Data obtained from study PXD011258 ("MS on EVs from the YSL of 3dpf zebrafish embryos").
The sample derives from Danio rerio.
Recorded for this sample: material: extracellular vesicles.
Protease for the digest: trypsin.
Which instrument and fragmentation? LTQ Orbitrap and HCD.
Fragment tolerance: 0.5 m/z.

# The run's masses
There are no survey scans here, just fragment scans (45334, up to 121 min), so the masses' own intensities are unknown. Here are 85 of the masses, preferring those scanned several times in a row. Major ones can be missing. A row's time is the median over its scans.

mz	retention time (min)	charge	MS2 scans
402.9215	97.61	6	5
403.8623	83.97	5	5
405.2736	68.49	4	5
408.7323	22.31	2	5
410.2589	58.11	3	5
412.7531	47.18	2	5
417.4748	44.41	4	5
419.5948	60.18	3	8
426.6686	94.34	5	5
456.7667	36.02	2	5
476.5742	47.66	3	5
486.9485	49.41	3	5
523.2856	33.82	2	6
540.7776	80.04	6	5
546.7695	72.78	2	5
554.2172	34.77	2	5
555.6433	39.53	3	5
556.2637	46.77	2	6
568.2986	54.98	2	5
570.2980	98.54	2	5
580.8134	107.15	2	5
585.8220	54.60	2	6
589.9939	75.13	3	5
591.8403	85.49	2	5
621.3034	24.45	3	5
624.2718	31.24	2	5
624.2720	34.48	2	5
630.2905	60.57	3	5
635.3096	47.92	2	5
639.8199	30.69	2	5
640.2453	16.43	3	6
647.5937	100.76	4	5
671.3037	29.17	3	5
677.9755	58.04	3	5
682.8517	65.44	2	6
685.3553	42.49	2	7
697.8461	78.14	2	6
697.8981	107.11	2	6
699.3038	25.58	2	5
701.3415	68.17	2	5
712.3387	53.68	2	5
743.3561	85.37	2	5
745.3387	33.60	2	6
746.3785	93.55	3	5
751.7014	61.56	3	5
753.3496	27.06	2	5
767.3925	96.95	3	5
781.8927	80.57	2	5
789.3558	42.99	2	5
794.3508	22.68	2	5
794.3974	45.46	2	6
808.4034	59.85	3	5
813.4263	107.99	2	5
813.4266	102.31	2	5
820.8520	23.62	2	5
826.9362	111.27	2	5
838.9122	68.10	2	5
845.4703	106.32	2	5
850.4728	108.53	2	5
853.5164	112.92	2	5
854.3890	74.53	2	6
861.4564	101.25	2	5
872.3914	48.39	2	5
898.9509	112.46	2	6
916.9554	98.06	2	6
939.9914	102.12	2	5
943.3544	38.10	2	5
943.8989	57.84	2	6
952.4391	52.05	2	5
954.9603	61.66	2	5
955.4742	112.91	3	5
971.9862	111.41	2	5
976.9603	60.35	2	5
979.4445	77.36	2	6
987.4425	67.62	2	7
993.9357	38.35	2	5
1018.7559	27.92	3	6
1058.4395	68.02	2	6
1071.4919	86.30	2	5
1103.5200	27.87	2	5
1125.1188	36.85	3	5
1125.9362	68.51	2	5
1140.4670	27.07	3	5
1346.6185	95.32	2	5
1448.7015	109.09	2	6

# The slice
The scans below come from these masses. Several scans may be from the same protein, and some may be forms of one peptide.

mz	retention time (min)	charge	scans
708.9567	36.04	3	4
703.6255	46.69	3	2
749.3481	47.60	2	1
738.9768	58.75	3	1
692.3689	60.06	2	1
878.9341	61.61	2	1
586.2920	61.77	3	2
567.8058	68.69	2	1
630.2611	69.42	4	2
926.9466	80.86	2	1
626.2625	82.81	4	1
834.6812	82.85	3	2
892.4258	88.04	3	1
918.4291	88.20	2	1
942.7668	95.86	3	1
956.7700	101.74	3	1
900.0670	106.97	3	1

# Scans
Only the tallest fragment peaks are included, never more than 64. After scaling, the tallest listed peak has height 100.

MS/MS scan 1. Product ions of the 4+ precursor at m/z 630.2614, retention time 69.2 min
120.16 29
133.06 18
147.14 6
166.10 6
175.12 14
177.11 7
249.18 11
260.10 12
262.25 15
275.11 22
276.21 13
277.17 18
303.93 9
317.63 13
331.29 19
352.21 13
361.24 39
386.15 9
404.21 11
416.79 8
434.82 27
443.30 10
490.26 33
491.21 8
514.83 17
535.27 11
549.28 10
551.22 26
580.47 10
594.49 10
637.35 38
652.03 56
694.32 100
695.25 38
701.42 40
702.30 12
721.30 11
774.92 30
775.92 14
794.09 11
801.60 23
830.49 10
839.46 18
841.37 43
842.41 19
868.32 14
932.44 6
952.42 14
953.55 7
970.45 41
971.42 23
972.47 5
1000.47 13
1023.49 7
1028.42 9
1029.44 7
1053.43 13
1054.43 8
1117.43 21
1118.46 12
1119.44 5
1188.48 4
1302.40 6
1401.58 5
Match: HHEFTSEC[Carbamidomethyl]C[Carbamidomethyl]NVM[Oxidation]EFGFESVR
Probability: 99%
From: Beta-crystallin A4 (cryba4, Q52JI7)
Peak identities:
mz,ion
120.16,immonium F
175.12,y1
275.11,b2
361.24,y3
386.15,b3-H2O
404.21,b3
434.82,b7++ or b10+++
490.26,y4
491.21,y4 isotope
514.83,b8++
551.22,b4
637.35,y5
652.03,b10++
694.32,y6
695.25,y6 isotope
701.42,b11++
721.30,b6-H2O
774.92,b12++
830.49,b13-H2O++
839.46,b13++
841.37,y7
842.41,y7 isotope
868.32,b7
932.44,b15-H2O++
952.42,y8-H2O
953.55,y8-H2O isotope
970.45,y8
971.42,y8 isotope
1028.42,b8
1029.44,b8 isotope
1117.43,y9
1118.46,y9 isotope
1188.48,b9
1302.40,b10
1401.58,b11

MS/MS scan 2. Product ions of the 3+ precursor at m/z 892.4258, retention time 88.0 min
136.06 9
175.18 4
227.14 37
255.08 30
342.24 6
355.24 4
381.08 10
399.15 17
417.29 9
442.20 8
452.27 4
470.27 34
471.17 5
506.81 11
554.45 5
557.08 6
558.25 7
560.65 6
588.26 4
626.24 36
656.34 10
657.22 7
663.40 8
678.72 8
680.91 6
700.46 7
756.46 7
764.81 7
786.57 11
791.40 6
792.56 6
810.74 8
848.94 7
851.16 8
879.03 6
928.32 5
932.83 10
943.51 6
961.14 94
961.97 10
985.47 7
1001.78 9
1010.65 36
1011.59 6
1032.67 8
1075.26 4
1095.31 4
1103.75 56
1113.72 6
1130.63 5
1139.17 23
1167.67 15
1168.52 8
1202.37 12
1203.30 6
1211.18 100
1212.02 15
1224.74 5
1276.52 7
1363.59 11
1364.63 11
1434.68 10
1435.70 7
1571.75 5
Match: [Delta:H(2)C(2)]-VESGAWVGYEHASYQGHQFVLER
Probability: 80%
From: Beta-crystallin A4 (cryba4, Q52JI7), if the peptide is right
Peak identities:
mz,ion
136.06,immonium Y
175.18,y1
227.14,a2
255.08,b2
342.24,b3
381.08,b4-H2O
399.15,b4
417.29,y3
442.20,a5
452.27,b5-H2O
470.27,b5
471.17,b5 isotope
656.34,b6
663.40,y5
700.46,b13++
786.57,y13++
791.40,y6
928.32,y7
932.83,y15++
961.14,y16++
985.47,y8
1001.78,y17-H2O++ or y17-NH3++
1010.65,y17++
1103.75,y18++
1113.72,y9
1139.17,y19++
1167.67,y20++
1202.37,y21-H2O++ or y21-NH3++
1211.18,y21++
1276.52,y10
1363.59,y11
1364.63,y11 isotope
1434.68,y12
1435.70,y12 isotope
1571.75,y13

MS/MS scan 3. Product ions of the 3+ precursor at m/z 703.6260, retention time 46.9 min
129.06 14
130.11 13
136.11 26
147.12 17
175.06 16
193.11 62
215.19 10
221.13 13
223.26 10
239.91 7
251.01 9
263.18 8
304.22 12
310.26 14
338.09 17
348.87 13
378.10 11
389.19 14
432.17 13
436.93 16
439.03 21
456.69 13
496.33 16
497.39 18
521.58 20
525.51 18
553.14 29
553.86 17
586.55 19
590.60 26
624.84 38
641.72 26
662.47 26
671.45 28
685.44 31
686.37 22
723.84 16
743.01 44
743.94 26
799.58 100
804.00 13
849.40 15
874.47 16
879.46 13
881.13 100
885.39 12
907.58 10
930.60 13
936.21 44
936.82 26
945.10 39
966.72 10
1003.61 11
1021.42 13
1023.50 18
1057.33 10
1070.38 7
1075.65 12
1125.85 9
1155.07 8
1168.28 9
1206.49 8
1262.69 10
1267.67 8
Match: GYQYIMEC[Carbamidomethyl]DRHC[Carbamidomethyl]GEYK
Probability: 99%
From: Beta-crystallin A4 (cryba4, Q52JI7)
Peak identities:
mz,ion
129.06,y1-H2O
136.11,immonium Y
147.12,y1
193.11,a2
221.13,b2
310.26,y2
348.87,b3
439.03,y3
496.33,y4
743.01,y11++
799.58,y12++
881.13,y13++
885.39,b7
945.10,y14++
1206.49,y9-H2O

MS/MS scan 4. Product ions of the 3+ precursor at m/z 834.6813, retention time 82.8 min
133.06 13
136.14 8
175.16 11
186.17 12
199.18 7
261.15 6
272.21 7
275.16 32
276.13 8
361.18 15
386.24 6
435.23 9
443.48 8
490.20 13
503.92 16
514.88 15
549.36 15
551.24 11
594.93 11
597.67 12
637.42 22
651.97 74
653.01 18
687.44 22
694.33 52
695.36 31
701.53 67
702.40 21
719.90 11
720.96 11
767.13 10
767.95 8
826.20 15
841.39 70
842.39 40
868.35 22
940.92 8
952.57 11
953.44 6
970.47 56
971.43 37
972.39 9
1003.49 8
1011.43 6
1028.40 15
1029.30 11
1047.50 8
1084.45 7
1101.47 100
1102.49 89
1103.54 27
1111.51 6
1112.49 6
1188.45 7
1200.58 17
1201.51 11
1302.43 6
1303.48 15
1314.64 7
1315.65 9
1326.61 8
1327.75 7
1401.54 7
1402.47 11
Against scan 1, this peptide measures about 15.99 Da lighter. Recurring here: that scan's b11++, y1, y3, y4, y5, y6, y7 and y8. Shifted by that mass, divided by the ion's charge: scan 1's b12++ to 767.13, y9 to 1101.47.
Match: HHEFTSEC[Carbamidomethyl]C[Carbamidomethyl]NVMEFGFESVR
Probability: 99%
From: Beta-crystallin A4 (cryba4, Q52JI7)
Peak identities:
mz,ion
175.16,y1
275.16,b2
361.18,y3
386.24,b3-H2O
490.20,y4
514.88,b8++
551.24,b4
594.93,b9++
637.42,y5
651.97,b10++
694.33,y6
695.36,y6 isotope
701.53,b11++
767.13,b12++
841.39,y7
842.39,y7 isotope
868.35,b7
970.47,y8
971.43,y8 isotope
1028.40,b8
1029.30,b8 isotope
1084.45,y9-NH3
1101.47,y9
1188.45,b9
1200.58,y10
1201.51,y10 isotope
1302.43,b10
1314.64,y11
1401.54,b11

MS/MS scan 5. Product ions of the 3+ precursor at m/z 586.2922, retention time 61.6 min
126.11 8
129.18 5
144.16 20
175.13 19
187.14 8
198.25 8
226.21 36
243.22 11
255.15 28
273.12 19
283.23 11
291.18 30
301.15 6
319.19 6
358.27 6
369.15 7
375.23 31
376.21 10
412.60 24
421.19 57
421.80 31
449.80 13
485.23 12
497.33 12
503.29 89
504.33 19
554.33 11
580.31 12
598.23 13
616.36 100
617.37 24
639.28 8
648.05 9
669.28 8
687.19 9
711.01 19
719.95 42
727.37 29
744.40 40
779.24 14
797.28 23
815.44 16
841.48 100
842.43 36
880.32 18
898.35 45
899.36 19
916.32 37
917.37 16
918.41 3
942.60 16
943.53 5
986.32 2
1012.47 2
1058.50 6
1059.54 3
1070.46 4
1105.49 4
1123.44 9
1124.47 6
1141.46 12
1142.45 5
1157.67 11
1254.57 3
Match: [Acetyl]-EFGSHSQTPQIQSIR
Probability: 40%
From: Beta-crystallin A4 (cryba4, Q52JI7), if the peptide is right
Peak identities:
mz,ion
144.16,a1
175.13,y1
291.18,a2
301.15,b2-H2O
319.19,b2
375.23,y3
421.19,y7++
449.80,b8-H2O++
485.23,y4-H2O
503.29,y4
504.33,y4 isotope
580.31,precursor-H2O+++
616.36,y5
617.37,y5 isotope
648.05,y11++
669.28,b6-H2O
687.19,b6
711.01,y13-H2O++
719.95,y13++
727.37,y6-NH3
744.40,y6
797.28,b7-H2O
815.44,b7
841.48,y7
842.43,y7 isotope
898.35,b8-H2O
899.36,b8-H2O isotope
916.32,b8
917.37,b8 isotope
942.60,y8
943.53,y8 isotope
1070.46,y9
1123.44,b10-H2O
1141.46,b10
1142.45,b10 isotope
1157.67,y10
1254.57,b11

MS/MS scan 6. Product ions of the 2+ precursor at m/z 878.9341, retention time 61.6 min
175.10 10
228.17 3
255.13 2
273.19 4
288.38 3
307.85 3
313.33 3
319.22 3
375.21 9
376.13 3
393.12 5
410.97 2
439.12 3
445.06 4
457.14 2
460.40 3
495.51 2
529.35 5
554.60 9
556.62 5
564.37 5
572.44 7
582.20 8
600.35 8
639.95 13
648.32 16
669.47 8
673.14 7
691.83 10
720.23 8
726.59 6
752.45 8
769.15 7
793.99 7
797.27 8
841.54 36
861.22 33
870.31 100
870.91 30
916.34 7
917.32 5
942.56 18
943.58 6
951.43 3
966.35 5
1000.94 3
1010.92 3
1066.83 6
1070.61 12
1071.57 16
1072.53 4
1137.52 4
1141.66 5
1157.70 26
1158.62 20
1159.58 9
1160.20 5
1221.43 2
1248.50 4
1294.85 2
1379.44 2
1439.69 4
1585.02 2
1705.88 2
Match: [Acetyl]-EFGSHSQTPQIQSIR
Probability: 85%
From: Beta-crystallin A4 (cryba4, Q52JI7)
Peak identities:
mz,ion
175.10,y1
288.38,y2
319.22,b2
375.21,y3
376.13,b3
445.06,b4-H2O
582.20,b5-H2O
600.35,b5
648.32,y11++
691.83,b12++ or y12++
797.27,b7-H2O
841.54,y7
870.31,precursor-H2O++
870.91,precursor-NH3++
916.34,b8
917.32,b8 isotope
942.56,y8
943.58,y8 isotope
1070.61,y9
1141.66,b10
1157.70,y10
1158.62,y10 isotope
1294.85,y11

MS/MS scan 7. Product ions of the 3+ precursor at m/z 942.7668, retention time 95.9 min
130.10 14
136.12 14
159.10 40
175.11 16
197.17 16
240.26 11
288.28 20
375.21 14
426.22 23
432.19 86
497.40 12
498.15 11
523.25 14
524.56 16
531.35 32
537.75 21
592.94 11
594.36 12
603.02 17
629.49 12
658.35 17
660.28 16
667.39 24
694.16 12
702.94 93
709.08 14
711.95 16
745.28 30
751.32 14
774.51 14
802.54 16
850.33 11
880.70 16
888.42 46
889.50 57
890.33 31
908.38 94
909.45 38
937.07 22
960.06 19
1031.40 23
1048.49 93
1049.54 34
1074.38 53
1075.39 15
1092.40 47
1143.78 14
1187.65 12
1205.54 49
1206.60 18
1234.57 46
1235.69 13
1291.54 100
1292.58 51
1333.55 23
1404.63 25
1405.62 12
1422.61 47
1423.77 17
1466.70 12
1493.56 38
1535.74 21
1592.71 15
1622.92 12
Match: KGELSDDYPSLQAMGWC[Carbamidomethyl]NNEVGSLR
Probability: 99%
From: Beta-crystallin A4 (cryba4, Q52JI7)
Peak identities:
mz,ion
136.12,immonium Y
159.10,immonium W
175.11,y1
288.28,y2
375.21,y3
432.19,y4
498.15,b5-NH3
531.35,y5
658.35,b12-H2O++
660.28,y6
667.39,b12++
702.94,b13++
711.95,y12++
745.28,b7
774.51,y7
802.54,y14-H2O++
888.42,y8
908.38,b8
909.45,b8 isotope
937.07,precursor-H2O+++
960.06,y17++
1031.40,y9-NH3
1048.49,y9
1049.54,y9 isotope
1092.40,b10
1205.54,b11
1206.60,b11 isotope
1234.57,y10
1235.69,y10 isotope
1291.54,y11
1292.58,y11 isotope
1333.55,b12
1404.63,b13
1405.62,b13 isotope
1422.61,y12
1423.77,y12 isotope
1493.56,y13
1535.74,b14
1592.71,b15

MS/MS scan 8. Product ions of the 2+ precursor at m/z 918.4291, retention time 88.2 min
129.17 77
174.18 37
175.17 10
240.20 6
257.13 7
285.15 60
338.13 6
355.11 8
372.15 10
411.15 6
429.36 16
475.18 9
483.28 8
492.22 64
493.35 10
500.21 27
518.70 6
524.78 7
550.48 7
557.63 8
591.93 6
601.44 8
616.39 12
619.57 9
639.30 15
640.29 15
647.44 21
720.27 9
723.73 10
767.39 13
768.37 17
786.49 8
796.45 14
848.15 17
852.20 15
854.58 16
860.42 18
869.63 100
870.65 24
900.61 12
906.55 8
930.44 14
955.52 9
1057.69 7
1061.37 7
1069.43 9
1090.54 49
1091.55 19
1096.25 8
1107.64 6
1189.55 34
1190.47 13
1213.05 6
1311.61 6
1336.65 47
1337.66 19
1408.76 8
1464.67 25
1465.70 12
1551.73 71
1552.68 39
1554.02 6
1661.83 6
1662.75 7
Match: [Carbamidomethyl]-VQSGAFVC[Carbamidomethyl]YQFPGYR
Probability: 70%
From: Beta-crystallin A4 (cryba4, Q52JI7), if the peptide is right
Peak identities:
mz,ion
129.17,a1
175.17,y1
257.13,a2
285.15,b2
338.13,y2
355.11,b3-NH3
372.15,b3
411.15,b4-H2O
429.36,b4
475.18,y4-NH3
483.28,b5-NH3
492.22,y4
493.35,y4 isotope
500.21,b5
639.30,y5
647.44,b6
767.39,y6
906.55,b8
930.44,y7
1069.43,b9
1090.54,y8
1091.55,y8 isotope
1189.55,y9
1190.47,y9 isotope
1336.65,y10
1337.66,y10 isotope
1464.67,y12
1465.70,y12 isotope
1551.73,y13
1552.68,y13 isotope

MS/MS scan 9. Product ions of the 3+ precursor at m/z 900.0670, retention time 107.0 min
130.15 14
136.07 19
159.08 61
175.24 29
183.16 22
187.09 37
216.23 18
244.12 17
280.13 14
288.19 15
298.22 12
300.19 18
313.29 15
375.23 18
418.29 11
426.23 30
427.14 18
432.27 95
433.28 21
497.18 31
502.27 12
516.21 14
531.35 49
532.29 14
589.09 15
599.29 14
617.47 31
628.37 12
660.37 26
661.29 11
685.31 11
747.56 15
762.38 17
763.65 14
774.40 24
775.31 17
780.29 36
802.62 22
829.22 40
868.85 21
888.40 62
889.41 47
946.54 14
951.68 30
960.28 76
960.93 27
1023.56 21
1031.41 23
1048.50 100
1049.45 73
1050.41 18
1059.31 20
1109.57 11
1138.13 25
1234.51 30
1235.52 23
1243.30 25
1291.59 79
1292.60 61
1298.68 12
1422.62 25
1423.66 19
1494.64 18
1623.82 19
Relative to scan 7, the neutral mass is about 128.10 Da lighter. Recurring here: scan 7's y6, y7, y8, y9, y10, y11, y12 and y17++. Shifted by that mass: that scan's b8 to 780.29 (b7 here).
Match: GELSDDYPSLQAMGWC[Carbamidomethyl]NNEVGSLR
Probability: 99%
From: Beta-crystallin A4 (cryba4, Q52JI7)
Peak identities:
mz,ion
136.07,immonium Y
159.08,immonium W
175.24,y1
187.09,b2
288.19,y2
300.19,b3
375.23,y3
432.27,y4
433.28,y4 isotope
502.27,b5
531.35,y5
532.29,y5 isotope
599.29,b6-H2O
660.37,y6
661.29,y6 isotope
747.56,y13++
762.38,b7-H2O
774.40,y7
780.29,b7
888.40,y8
960.28,y17++
1031.41,y9-NH3
1048.50,y9
1049.45,y9 isotope
1234.51,y10
1235.52,y10 isotope
1291.59,y11
1292.60,y11 isotope
1422.62,y12
1423.66,y12 isotope

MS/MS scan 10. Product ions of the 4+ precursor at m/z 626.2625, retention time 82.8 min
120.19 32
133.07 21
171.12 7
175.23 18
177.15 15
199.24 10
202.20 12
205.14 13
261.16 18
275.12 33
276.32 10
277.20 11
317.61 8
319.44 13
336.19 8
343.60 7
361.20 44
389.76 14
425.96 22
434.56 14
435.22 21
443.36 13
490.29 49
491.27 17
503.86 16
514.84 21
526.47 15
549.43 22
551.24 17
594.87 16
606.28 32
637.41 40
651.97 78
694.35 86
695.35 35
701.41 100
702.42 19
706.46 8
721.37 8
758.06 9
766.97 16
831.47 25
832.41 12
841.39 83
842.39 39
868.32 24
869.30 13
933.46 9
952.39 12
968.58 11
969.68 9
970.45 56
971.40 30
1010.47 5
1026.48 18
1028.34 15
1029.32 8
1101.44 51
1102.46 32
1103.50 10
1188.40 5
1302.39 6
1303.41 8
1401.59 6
Same neutral mass as scan 4, at another charge and at about the same time. Shared peaks include that scan's y1, y3, y4, y5, y6, y7, y8 and y9.
Match: HHEFTSEC[Carbamidomethyl]C[Carbamidomethyl]NVMEFGFESVR
Probability: 99%
From: Beta-crystallin A4 (cryba4, Q52JI7)
Peak identities:
mz,ion
120.19,immonium F
175.23,y1
275.12,b2
317.61,b5-H2O++
319.44,y5++
361.20,y3
490.29,y4
491.27,y4 isotope
514.84,b8++
551.24,b4
594.87,b9++
637.41,y5
651.97,b10++
694.35,y6
695.35,y6 isotope
701.41,b11++
721.37,b6-H2O
766.97,b12++
831.47,b13++
841.39,y7
842.39,y7 isotope
868.32,b7
869.30,b7 isotope
933.46,b15++
952.39,y8-H2O
970.45,y8
971.40,y8 isotope
1010.47,b8-H2O
1028.34,b8
1029.32,b8 isotope
1101.44,y9
1102.46,y9 isotope
1188.40,b9
1302.39,b10
1401.59,b11

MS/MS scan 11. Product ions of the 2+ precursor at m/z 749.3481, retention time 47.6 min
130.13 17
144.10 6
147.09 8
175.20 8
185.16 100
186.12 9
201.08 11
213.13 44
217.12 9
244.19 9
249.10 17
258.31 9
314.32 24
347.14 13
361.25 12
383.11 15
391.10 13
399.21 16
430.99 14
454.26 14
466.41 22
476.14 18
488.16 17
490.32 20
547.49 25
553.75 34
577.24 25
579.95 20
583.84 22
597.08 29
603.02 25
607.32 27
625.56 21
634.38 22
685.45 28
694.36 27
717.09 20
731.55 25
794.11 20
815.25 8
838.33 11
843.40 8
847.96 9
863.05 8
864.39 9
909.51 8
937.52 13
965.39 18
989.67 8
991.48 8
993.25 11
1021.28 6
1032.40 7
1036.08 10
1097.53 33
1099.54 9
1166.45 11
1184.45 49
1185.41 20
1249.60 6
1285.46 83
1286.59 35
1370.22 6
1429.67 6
Match: VITSC[Carbamidomethyl]NEFAEAEK
Probability: 99%
From: IQ motif-containing GTPase-activating protein 2 (iqgap2, A2CE93)
Peak identities:
mz,ion
130.13,y1-NH3
147.09,y1
185.16,a2
213.13,b2
314.32,b3
347.14,y3
383.11,b4-H2O
476.14,y4
547.49,y5
694.36,y6
937.52,y8
1097.53,y9
1166.45,y10-H2O
1184.45,y10
1185.41,y10 isotope
1285.46,y11
1286.59,y11 isotope

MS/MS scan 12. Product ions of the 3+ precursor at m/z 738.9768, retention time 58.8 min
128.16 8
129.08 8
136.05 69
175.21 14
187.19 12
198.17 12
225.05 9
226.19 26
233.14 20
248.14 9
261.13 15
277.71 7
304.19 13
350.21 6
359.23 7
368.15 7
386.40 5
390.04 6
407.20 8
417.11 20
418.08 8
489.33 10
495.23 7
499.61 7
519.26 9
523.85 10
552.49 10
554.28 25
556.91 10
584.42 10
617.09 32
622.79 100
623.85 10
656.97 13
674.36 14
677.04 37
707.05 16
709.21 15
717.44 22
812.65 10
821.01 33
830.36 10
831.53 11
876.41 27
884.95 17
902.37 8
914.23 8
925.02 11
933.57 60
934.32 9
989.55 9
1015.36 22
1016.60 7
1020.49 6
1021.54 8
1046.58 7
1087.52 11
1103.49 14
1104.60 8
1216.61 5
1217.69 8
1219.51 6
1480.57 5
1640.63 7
Match: GEYPQC[Carbamidomethyl]DS[Formyl]FGGSNAYHIER
Probability: 85%
From: Beta-crystallin A4 (cryba4, Q52JI7)
Peak identities:
mz,ion
136.05,immonium Y
175.21,y1
187.19,b2
277.71,y4++
304.19,y2
350.21,b3
359.23,y5++
417.11,y3
495.23,y8++
523.85,y9++
552.49,y10++
554.28,y4
556.91,b9++
622.79,y16+++
674.36,y12-H2O++
677.04,y17+++
717.44,y5
821.01,y14++
831.53,b15++
884.95,y15++
902.37,y7
933.57,y16++
989.55,y8
1015.36,y17++
1046.58,y9
1103.49,y10
1104.60,y10 isotope
1640.63,y14

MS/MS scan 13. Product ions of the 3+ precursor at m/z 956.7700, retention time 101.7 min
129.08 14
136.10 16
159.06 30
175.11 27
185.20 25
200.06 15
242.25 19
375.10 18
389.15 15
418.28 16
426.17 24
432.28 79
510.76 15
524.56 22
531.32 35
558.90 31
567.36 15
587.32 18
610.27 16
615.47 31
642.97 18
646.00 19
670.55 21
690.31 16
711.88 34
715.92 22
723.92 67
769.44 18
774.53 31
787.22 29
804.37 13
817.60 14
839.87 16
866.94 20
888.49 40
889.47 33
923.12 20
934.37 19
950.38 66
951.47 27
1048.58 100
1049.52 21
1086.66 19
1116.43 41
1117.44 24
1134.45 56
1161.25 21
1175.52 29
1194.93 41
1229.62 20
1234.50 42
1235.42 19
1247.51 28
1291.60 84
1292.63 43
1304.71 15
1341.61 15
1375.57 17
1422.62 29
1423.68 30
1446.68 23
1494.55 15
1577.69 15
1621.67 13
Match: unassigned

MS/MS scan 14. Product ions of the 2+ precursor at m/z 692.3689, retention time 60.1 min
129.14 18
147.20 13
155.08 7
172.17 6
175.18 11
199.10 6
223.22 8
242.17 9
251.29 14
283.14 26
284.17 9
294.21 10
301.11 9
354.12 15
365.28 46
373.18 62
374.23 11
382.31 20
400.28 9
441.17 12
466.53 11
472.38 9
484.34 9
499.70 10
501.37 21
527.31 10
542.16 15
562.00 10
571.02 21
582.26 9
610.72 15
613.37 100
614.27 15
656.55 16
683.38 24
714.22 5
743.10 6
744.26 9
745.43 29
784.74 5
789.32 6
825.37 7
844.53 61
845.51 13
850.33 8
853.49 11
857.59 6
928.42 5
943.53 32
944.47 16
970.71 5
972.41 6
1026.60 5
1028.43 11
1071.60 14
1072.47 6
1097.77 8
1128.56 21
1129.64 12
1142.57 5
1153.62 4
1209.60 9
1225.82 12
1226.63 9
Match: ASPGQVVMLQPEK
Probability: 99%
From: Protein disulfide-isomerase A4 (pdia4, Q1ECX9)
Peak identities:
mz,ion
129.14,y1-H2O
147.20,y1
373.18,y3
374.23,y3 isotope
441.17,b5
472.38,y8++
484.34,y4-NH3
501.37,y4
613.37,y11++
683.38,precursor-H2O++
745.43,y6
844.53,y7
845.51,y7 isotope
943.53,y8
944.47,y8 isotope
1071.60,y9
1072.47,y9 isotope
1128.56,y10
1129.64,y10 isotope
1225.82,y11
1226.63,y11 isotope

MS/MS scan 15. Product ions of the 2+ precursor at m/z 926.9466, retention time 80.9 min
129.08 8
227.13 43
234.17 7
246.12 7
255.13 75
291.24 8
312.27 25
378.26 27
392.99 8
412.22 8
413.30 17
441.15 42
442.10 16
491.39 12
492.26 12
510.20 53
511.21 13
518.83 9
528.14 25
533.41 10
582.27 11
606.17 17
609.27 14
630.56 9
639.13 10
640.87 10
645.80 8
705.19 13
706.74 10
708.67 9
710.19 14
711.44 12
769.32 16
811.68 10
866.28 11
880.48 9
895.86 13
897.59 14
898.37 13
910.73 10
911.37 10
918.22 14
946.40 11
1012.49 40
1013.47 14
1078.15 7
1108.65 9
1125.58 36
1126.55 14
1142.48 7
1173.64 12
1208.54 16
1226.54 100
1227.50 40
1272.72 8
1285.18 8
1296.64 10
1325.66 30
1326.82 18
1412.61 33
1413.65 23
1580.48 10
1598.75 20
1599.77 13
Match: unidentified

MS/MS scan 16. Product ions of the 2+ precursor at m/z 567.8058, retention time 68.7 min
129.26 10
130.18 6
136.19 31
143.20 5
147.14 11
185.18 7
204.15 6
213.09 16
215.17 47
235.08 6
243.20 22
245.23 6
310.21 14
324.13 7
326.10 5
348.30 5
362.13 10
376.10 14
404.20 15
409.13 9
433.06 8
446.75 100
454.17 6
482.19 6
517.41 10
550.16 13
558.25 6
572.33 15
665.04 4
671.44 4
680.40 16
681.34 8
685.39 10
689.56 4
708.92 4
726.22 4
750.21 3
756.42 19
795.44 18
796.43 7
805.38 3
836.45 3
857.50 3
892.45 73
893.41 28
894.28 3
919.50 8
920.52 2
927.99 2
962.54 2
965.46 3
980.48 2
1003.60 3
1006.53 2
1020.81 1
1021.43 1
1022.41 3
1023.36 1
Match: LEPDYISLGK
Probability: 99%
From: Protein disulfide-isomerase A4 (pdia4, Q1ECX9)
Peak identities:
mz,ion
136.19,immonium Y
147.14,y1
204.15,y2
215.17,a2
243.20,b2
404.20,y4
446.75,y8++
517.41,y5
680.40,y6
681.34,y6 isotope
795.44,y7
796.43,y7 isotope
892.45,y8
893.41,y8 isotope
1003.60,y9-H2O

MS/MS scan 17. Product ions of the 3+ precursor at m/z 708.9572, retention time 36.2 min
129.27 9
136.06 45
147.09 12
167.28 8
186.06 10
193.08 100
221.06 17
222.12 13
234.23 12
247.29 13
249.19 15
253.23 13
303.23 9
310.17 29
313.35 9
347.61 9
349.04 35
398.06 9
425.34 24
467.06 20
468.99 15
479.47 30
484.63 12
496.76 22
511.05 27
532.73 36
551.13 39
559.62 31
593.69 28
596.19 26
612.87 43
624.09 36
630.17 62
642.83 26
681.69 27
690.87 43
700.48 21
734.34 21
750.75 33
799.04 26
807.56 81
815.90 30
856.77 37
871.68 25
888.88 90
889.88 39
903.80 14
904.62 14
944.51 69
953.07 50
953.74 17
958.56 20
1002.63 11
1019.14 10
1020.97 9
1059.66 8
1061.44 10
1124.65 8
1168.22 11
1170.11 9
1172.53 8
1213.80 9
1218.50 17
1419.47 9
Compared with scan 3, this peptide measures about 15.99 Da heavier. Shared peaks include scan 3's b2, b3, y1 and y2. Moved by the same mass, divided by the ion's charge: scan 3's y11++ to 750.75, y12++ to 807.56, y13++ to 888.88, y14++ to 953.07.
Match: GYQYIM[Oxidation]EC[Carbamidomethyl]DRHC[Carbamidomethyl]GEYK
Probability: 99%
From: Beta-crystallin A4 (cryba4, Q52JI7)
Peak identities:
mz,ion
136.06,immonium Y
147.09,y1
193.08,a2
221.06,b2
310.17,y2
313.35,b5++
349.04,b3
532.73,y8++
612.87,y9++
750.75,y11++
807.56,y12++
888.88,y13++
953.07,y14++
1061.44,b8

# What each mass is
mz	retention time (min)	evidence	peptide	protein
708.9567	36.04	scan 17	GYQYIM[Oxidation]EC[Carbamidomethyl]DRHC[Carbamidomethyl]GEYK	cryba4
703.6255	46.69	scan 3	GYQYIMEC[Carbamidomethyl]DRHC[Carbamidomethyl]GEYK	cryba4
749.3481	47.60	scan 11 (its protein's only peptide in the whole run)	VITSC[Carbamidomethyl]NEFAEAEK	iqgap2 (rests on one peptide)
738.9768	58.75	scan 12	GEYPQC[Carbamidomethyl]DS[Formyl]FGGSNAYHIER	cryba4
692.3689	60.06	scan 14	ASPGQVVMLQPEK	pdia4
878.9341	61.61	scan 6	[Acetyl]-EFGSHSQTPQIQSIR	cryba4
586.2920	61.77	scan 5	[Acetyl]-EFGSHSQTPQIQSIR (only a guess)	cryba4, if the peptide is right
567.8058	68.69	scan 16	LEPDYISLGK	pdia4
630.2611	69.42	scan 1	HHEFTSEC[Carbamidomethyl]C[Carbamidomethyl]NVM[Oxidation]EFGFESVR	cryba4
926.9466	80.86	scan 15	no label	-
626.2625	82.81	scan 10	HHEFTSEC[Carbamidomethyl]C[Carbamidomethyl]NVMEFGFESVR	cryba4
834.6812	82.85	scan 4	HHEFTSEC[Carbamidomethyl]C[Carbamidomethyl]NVMEFGFESVR	cryba4
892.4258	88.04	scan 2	[Delta:H(2)C(2)]-VESGAWVGYEHASYQGHQFVLER (uncertain)	cryba4, if the peptide is right
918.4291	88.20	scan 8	[Carbamidomethyl]-VQSGAFVC[Carbamidomethyl]YQFPGYR (uncertain)	cryba4, if the peptide is right
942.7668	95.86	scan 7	KGELSDDYPSLQAMGWC[Carbamidomethyl]NNEVGSLR	cryba4
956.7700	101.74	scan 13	no label	-
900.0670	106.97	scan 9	GELSDDYPSLQAMGWC[Carbamidomethyl]NNEVGSLR	cryba4

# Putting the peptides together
- Scans 1, 3, 4, 6, 7, 9, 10, 12 and 17: 6 peptides of Beta-crystallin A4 (cryba4, Q52JI7). These scans cover residues 26-45, 72-90, 119-143, 159-174 and 178-192 of its 196 residues. Scans 2, 5 and 8 may belong here too.
- Scans 14 and 16: 2 peptides of Protein disulfide-isomerase A4 (pdia4, Q1ECX9). These scans cover residues 347-359 and 558-567 of its 642 residues.